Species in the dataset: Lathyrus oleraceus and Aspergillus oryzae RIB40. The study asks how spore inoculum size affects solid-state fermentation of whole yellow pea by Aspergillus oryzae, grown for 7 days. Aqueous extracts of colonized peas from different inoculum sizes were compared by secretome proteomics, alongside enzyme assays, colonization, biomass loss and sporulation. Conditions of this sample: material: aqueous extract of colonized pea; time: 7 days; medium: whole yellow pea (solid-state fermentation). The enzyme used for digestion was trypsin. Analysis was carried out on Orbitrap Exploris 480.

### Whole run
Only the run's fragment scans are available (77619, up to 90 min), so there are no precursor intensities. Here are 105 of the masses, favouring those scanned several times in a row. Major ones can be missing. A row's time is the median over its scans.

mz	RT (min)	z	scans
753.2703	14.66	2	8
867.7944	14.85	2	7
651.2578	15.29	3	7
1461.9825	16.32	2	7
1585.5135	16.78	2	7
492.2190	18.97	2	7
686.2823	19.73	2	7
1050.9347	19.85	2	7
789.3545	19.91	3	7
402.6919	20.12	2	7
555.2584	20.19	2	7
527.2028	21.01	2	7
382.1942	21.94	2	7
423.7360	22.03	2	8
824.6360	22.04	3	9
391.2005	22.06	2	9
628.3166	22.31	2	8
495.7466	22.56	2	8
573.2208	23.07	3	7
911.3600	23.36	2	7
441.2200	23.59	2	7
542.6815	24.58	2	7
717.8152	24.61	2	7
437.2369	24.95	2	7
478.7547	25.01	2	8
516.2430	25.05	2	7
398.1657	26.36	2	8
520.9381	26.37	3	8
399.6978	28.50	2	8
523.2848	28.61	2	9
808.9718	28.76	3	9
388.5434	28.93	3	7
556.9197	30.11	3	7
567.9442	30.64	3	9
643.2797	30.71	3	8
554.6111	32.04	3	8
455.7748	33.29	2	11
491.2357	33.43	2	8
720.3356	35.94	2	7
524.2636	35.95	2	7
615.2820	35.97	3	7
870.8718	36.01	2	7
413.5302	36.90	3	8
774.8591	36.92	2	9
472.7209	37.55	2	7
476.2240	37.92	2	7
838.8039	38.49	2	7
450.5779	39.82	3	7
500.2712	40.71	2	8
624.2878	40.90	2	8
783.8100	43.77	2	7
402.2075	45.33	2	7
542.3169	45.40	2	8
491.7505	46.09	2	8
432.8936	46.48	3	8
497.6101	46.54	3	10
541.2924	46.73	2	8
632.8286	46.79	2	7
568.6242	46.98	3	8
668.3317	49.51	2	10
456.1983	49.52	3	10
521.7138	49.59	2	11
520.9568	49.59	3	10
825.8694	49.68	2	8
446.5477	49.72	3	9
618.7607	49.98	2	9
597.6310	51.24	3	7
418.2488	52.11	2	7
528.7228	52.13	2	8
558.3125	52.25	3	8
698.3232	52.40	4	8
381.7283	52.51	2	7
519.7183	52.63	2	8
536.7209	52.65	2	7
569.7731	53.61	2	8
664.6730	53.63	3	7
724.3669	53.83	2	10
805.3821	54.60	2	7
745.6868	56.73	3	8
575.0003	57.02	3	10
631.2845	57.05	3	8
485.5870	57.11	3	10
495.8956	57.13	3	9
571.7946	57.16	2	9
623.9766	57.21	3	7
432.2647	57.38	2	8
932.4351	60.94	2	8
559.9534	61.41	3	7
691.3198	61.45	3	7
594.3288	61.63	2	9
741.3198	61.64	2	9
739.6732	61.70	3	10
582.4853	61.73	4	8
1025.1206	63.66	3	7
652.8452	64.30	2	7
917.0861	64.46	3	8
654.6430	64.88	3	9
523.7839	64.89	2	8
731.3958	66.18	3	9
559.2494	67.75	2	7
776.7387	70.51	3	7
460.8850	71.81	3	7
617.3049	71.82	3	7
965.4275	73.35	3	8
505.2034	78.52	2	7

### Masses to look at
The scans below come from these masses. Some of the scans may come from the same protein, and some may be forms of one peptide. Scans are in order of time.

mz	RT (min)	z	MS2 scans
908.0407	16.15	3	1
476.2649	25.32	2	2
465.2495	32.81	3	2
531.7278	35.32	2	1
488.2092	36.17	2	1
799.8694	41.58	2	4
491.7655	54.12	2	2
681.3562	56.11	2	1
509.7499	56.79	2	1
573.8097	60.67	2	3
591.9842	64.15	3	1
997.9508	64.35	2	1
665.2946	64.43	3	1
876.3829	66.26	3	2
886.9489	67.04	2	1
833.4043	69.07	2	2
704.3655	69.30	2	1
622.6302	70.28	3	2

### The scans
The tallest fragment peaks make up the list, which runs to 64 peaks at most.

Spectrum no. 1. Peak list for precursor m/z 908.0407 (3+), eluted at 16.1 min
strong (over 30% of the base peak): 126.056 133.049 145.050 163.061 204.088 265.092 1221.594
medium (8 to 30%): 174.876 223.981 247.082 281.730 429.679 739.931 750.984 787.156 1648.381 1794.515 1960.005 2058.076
Interpretation: no confident match

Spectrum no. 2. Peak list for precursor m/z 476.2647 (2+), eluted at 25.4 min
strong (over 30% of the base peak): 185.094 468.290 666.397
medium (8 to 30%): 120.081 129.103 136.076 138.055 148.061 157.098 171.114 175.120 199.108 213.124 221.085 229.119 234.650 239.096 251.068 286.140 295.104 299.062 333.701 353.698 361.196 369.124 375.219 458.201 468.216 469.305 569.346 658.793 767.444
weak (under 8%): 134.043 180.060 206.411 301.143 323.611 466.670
Interpretation: SPTPTPPVR (prob. 0.99)
From: Actin binding protein (Aoabp1, Q2TVX9)
Peak identities: 157.098 = a2, 171.114 = PT-28 internal, 175.120 = y1, 185.094 = b2, 199.108 = PT internal, 234.650 = y4^2+, 286.140 = b3, 333.701 = y6^2+, 375.219 = y7-18^2+, 468.290 = y4, 569.346 = y5, 666.397 = y6, 767.444 = y7

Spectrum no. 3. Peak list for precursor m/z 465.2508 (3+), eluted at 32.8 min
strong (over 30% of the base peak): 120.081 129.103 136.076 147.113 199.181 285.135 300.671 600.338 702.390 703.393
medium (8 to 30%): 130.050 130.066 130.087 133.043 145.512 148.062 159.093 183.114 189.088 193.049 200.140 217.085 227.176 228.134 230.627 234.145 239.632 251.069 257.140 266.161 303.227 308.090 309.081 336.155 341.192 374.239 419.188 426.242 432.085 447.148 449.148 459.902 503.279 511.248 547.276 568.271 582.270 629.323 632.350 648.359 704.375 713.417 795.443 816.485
Interpretation: LLFEPEYAGNLK (prob. 0.30) / LLFEILGEQGM[Oxidation]K (prob. 0.05)
Different peptides fit this precursor.
From: ARC6 IMS domain-containing protein (KIW84_013381, A0A9D5BK14, Pisum sativum), if the peptide is right
Peak identities under the best match: 120.081 = immonium F, 129.103 = y1-18, 130.087 = y1-17, 136.076 = immonium Y, 147.113 = y1, 199.181 = a2, 227.176 = b2, 374.239 = b3, 503.279 = b4, 600.338 = b5

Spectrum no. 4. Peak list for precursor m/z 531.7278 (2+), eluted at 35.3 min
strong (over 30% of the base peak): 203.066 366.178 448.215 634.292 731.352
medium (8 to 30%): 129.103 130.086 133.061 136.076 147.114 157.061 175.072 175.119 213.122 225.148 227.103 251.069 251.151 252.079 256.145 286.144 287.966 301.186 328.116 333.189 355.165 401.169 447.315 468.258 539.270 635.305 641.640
Interpretation: SDEPWDTGR (prob. 0.99)
From: Actin binding protein (Aoabp1, Q2TVX9)
Peak identities: 175.072 = a2, 175.119 = y1, 203.066 = b2, 227.103 = EP internal, 333.189 = y3, 366.178 = y6^2+, 448.215 = y4, 634.292 = y5, 731.352 = y6

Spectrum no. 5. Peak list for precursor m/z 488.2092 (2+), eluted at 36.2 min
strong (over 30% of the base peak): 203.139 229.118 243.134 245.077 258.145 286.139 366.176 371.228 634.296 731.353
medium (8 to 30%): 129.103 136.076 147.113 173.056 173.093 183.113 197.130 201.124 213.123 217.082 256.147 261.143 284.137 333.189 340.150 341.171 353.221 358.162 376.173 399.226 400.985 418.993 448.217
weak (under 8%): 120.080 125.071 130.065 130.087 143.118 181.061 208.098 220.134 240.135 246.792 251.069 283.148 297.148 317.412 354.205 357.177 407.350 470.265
Compared with scan 4, the neutral mass is about 87.04 Da lighter. Shared peaks include that scan's y3, y4, y5, y6 and y6^2+.
Interpretation: DEPWDTGR (prob. 0.98)
From: Actin binding protein (Aoabp1, Q2TVX9)
Peak identities: 217.082 = a2, 245.077 = b2, 333.189 = y3, 357.177 = y6-18^2+, 366.176 = y6^2+, 448.217 = y4, 634.296 = y5, 731.353 = y6

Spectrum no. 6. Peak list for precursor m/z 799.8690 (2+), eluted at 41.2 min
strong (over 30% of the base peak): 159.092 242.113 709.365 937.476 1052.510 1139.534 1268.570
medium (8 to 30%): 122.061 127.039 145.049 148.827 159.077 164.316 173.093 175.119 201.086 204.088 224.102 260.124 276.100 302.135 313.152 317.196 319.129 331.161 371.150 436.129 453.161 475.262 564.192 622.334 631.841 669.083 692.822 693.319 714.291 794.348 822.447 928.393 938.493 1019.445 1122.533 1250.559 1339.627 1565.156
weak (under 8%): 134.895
Interpretation: not identified

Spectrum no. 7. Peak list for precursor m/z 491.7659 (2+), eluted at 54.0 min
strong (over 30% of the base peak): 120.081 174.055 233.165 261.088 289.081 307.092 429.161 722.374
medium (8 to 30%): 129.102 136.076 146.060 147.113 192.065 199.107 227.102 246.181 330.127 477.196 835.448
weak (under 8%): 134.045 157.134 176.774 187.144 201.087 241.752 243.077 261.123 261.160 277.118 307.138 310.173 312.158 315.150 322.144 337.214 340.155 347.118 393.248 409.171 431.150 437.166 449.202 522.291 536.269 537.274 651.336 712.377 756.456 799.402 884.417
Interpretation: FIAEEFVK (prob. 0.99)
From: DNA, SC111 (AO090701000315, Q2U8S1)
Peak identities: 120.081 = immonium F, 129.102 = y1-18, 147.113 = y1, 233.165 = a2, 246.181 = y2, 261.160 = b2, 330.127 = AEE internal, 393.248 = y3, 477.196 = AEEF internal, 522.291 = y4, 651.336 = y5, 722.374 = y6, 835.448 = y7

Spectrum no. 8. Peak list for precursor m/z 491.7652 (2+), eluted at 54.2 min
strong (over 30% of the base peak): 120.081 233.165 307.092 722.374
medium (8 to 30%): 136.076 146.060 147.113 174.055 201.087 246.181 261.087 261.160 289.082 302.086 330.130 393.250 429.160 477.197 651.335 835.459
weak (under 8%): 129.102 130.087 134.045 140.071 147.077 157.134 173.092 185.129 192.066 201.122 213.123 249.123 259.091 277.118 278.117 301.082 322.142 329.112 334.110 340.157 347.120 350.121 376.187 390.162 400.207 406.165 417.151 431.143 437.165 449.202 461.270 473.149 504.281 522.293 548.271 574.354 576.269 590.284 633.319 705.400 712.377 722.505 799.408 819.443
The same precursor as scan 7 and at about the same time. The peaks in common include scan 7's b2, y1, y2, y3, y4, y5, y6 and y7.
Interpretation: FIAEEFVK (prob. 0.99)
From: DNA, SC111 (AO090701000315, Q2U8S1)
Peak identities: 120.081 = immonium F, 129.102 = y1-18, 130.087 = y1-17, 147.113 = y1, 157.134 = IA-28 internal, 173.092 = AE-28 internal, 185.129 = IA internal, 201.087 = AE internal, 233.165 = a2, 246.181 = y2, 249.123 = EF-28 internal, 259.091 = EE internal, 261.160 = b2, 277.118 = EF internal, 330.130 = AEE internal, 376.187 = EFV internal, 393.250 = y3, 406.165 = EEF internal, 477.197 = AEEF internal, 504.281 = y4-18, 522.293 = y4, 590.284 = b5, 651.335 = y5, 722.374 = y6, 835.459 = y7

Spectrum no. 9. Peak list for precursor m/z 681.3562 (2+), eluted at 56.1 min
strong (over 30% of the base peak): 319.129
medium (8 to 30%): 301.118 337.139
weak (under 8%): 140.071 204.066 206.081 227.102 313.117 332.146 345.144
Interpretation: no reliable match

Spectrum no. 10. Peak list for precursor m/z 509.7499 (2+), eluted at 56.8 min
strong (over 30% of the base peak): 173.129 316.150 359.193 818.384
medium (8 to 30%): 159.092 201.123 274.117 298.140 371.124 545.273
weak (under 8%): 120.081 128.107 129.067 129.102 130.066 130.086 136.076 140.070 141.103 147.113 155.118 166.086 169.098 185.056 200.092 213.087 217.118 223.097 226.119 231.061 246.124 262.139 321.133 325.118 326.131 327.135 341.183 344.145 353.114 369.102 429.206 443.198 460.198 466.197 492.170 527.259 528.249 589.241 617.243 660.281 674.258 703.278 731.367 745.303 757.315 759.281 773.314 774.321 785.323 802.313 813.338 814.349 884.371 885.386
Interpretation: TVSWWPDK (prob. 0.99)
From: DNA, SC111 (AO090701000315, Q2U8S1)
Peak identities: 129.102 = y1-18, 130.086 = y1-17, 147.113 = y1, 159.092 = immonium W, 173.129 = a2, 201.123 = b2, 213.087 = PD internal, 246.124 = SW-28 internal, 262.139 = y2, 274.117 = SW internal, 341.183 = y3-18, 359.193 = y3, 460.198 = SWW internal, 527.259 = y4-18, 528.249 = y4-17, 545.273 = y4, 818.384 = y6

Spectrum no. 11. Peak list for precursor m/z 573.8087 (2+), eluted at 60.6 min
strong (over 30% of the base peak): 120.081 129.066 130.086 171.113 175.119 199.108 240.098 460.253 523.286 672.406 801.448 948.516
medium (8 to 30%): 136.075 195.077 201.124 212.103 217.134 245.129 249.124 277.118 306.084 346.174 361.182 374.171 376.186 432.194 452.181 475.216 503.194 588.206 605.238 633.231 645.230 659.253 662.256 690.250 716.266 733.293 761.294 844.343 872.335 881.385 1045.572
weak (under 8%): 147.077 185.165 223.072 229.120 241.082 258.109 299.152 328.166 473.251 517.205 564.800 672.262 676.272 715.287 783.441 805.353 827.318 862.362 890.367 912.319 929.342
Interpretation: TPFEVLVADR (prob. 0.99)
From: DNA, SC111 (AO090701000315, Q2U8S1)
Peak identities: 120.081 = immonium F, 171.113 = a2, 175.119 = y1, 199.108 = b2, 201.124 = EV-28 internal, 217.134 = PF-28 internal, 229.120 = EV internal, 245.129 = PF internal, 249.124 = FE-28 internal, 277.118 = FE internal, 328.166 = b3-18, 346.174 = b3, 361.182 = y3, 374.171 = PFE internal, 376.186 = FEV internal, 460.253 = y4, 475.216 = b4, 523.286 = y9^2+, 564.800 = prec-18^2+, 672.406 = y6, 783.441 = y7-18, 801.448 = y7, 948.516 = y8, 1045.572 = y9

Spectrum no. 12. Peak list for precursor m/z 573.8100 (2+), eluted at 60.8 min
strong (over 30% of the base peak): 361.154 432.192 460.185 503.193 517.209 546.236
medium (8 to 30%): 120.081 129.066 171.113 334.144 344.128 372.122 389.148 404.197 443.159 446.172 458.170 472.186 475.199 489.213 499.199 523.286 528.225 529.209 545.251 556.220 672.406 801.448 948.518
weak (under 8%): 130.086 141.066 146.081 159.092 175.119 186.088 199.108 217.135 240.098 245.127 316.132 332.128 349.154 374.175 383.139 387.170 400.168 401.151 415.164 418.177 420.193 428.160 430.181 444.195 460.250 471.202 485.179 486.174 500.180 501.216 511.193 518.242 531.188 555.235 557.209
The same precursor as scan 11 and at about the same time. Recurring here: scan 11's b2, y1, y4, y6, y7, y8 and y9^2+.
Interpretation: TPFEVLVADR (prob. 0.90)
From: DNA, SC111 (AO090701000315, Q2U8S1)
Peak identities: 120.081 = immonium F, 171.113 = a2, 175.119 = y1, 199.108 = b2, 460.250 = y4, 523.286 = y9^2+, 672.406 = y6, 801.448 = y7, 948.518 = y8

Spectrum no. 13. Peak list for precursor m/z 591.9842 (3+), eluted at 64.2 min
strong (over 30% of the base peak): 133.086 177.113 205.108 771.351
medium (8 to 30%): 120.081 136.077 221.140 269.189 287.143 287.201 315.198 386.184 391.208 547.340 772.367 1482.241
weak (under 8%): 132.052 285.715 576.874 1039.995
Interpretation: no peptide assigned

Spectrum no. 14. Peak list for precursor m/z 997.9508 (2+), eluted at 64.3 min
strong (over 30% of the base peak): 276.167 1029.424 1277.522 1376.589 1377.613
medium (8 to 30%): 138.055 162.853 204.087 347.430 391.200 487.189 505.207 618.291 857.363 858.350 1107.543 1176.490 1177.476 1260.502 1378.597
Interpretation: EFNNLVTFGDSYTDDTR via the M+1 peak (prob. 0.90)
From: DNA, SC111 (AO090701000315, Q2U8S1)
Peak identities: 276.167 = y2, 391.200 = y3, 487.189 = b4-18, 505.207 = b4, 618.291 = b5, 857.363 = y7, 1029.424 = y9, 1176.490 = y10, 1260.502 = y11-17, 1277.522 = y11, 1376.589 = y12

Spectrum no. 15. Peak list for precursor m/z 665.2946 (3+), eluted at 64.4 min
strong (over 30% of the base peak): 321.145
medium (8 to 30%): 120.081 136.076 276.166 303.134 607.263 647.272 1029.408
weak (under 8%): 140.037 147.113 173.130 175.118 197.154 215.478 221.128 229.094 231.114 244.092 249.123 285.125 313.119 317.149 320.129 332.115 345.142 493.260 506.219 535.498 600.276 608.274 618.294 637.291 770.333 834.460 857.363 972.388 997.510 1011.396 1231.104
Interpretation: EFNNLVTFGDSYTDDTR (prob. 0.99)
From: DNA, SC111 (AO090701000315, Q2U8S1)
Peak identities: 120.081 = immonium F, 136.076 = immonium Y, 175.118 = y1, 249.123 = a2, 276.166 = y2, 506.219 = y4, 600.276 = b5-18, 607.263 = y5, 770.333 = y6, 857.363 = y7, 972.388 = y8, 1011.396 = y9-18, 1029.408 = y9

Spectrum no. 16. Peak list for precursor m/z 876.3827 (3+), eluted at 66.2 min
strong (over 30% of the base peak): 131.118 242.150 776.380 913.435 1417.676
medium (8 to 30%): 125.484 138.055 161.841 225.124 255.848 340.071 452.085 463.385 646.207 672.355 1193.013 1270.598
Interpretation: LQDEENFM[Oxidation]WFDELHPSQTTDK via the M+1 peak (prob. 0.70) / LQDEENFMW[Oxidation]FDELHPSQTTDK via the M+1 peak (prob. 0.15)
The peaks do not settle the modification site.
From: DNA, SC111 (AO090701000315, Q2U8S1)
Peak identities under the best match: 225.124 = b2-17, 242.150 = b2, 776.380 = y7, 913.435 = y8, 1193.013 = y19^2+, 1270.598 = y11, 1417.676 = y12

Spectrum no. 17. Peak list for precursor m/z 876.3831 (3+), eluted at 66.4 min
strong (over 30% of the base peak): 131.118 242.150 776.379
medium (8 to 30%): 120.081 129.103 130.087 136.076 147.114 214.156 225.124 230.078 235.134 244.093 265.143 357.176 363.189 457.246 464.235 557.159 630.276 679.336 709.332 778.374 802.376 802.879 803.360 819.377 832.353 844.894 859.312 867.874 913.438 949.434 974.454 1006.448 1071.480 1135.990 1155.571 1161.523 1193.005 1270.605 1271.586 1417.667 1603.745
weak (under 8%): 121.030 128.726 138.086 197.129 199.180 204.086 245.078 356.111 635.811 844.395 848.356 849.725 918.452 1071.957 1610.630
Interpretation: LQDEENFM[Oxidation]WFDELHPSQTTDK via the M+1 peak (prob. 0.98)
From: DNA, SC111 (AO090701000315, Q2U8S1)
Peak identities: 120.081 = immonium F, 129.103 = y1-18, 130.087 = y1-17, 147.114 = y1, 214.156 = a2, 225.124 = b2-17, 242.150 = b2, 244.093 = QD internal, 245.078 = DE internal, 357.176 = b3, 363.189 = y3, 464.235 = y4, 630.276 = PSQTTD internal, 635.811 = y11^2+, 679.336 = y6, 709.332 = y12^2+, 776.379 = y7, 802.376 = y13^2+, 802.879 = y13^2+ iso1, 913.438 = y8, 949.434 = y15^2+, 974.454 = y16-64^2+, 1006.448 = y16^2+, 1155.571 = y10, 1193.005 = y19^2+, 1270.605 = y11, 1417.667 = y12, 1603.745 = y13

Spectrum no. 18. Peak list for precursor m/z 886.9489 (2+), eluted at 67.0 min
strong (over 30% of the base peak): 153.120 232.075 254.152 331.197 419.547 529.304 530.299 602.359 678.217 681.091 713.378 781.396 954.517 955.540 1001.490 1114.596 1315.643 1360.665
Interpretation: unidentified

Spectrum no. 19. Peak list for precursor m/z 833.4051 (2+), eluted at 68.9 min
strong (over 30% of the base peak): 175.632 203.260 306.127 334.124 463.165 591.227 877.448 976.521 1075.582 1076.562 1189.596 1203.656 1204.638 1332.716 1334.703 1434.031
Interpretation: M[Oxidation]WEQVVNVNEVFR (prob. 0.90)
From: DNA, SC111 (AO090701000315, Q2U8S1)
Peak identities: 306.127 = a2, 334.124 = b2, 463.165 = b3, 591.227 = b4, 877.448 = y7, 976.521 = y8, 1075.582 = y9, 1203.656 = y10, 1332.716 = y11

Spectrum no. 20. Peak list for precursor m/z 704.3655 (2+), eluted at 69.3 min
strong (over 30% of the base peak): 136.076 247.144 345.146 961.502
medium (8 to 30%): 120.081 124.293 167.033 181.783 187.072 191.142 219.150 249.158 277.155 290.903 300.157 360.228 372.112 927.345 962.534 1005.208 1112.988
Interpretation: EGLFPANYVELR (prob. 0.65)
From: Actin binding protein (Aoabp1, Q2TVX9), if the peptide is right
Peak identities: 120.081 = immonium F, 136.076 = immonium Y, 187.072 = b2, 300.157 = b3, 961.502 = y8

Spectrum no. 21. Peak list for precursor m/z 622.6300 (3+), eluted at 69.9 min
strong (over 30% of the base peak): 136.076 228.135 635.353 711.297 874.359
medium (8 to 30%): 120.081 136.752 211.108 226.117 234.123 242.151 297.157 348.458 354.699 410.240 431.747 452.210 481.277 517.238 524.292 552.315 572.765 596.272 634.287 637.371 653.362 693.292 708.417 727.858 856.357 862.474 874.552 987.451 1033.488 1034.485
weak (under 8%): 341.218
Interpretation: no confident match

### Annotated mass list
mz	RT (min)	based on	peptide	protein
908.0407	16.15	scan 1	no label	-
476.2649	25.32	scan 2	SPTPTPPVR	Aoabp1
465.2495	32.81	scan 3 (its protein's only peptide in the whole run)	LLFEPEYAGNLK (only a guess)	ARC6 IMS domain-containing protein (A0A9D5BK14), if the peptide is right (rests on one peptide)
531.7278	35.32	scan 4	SDEPWDTGR	Aoabp1
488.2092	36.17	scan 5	DEPWDTGR	Aoabp1
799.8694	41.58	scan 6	no label	-
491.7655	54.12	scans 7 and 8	FIAEEFVK	DNA, SC111 (Q2U8S1)
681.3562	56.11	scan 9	no label	-
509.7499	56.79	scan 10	TVSWWPDK	DNA, SC111 (Q2U8S1)
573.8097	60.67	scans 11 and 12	TPFEVLVADR	DNA, SC111 (Q2U8S1)
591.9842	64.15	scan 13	no label	-
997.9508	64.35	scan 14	EFNNLVTFGDSYTDDTR via the M+1 peak	DNA, SC111 (Q2U8S1)
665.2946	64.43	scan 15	EFNNLVTFGDSYTDDTR	DNA, SC111 (Q2U8S1)
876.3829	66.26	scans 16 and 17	LQDEENFM[Oxidation]WFDELHPSQTTDK via the M+1 peak	DNA, SC111 (Q2U8S1)
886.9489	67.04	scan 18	no label	-
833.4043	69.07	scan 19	M[Oxidation]WEQVVNVNEVFR	DNA, SC111 (Q2U8S1)
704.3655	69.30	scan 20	EGLFPANYVELR (uncertain)	Aoabp1, if the peptide is right
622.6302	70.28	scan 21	no label	-

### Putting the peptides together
- Scans 2, 4 and 5: 3 peptides of Actin binding protein (Aoabp1, Q2TVX9). These scans cover residues 518-526 and 561-569 of its 788 residues. Scan 20 may belong here too.
- Scans 7, 8, 10, 11, 12, 14, 15, 16, 17 and 19: 6 peptides of DNA, SC111 (AO090701000315, Q2U8S1). These scans cover residues 30-46, 221-228, 239-251, 254-263 and 313-341 of its 353 residues.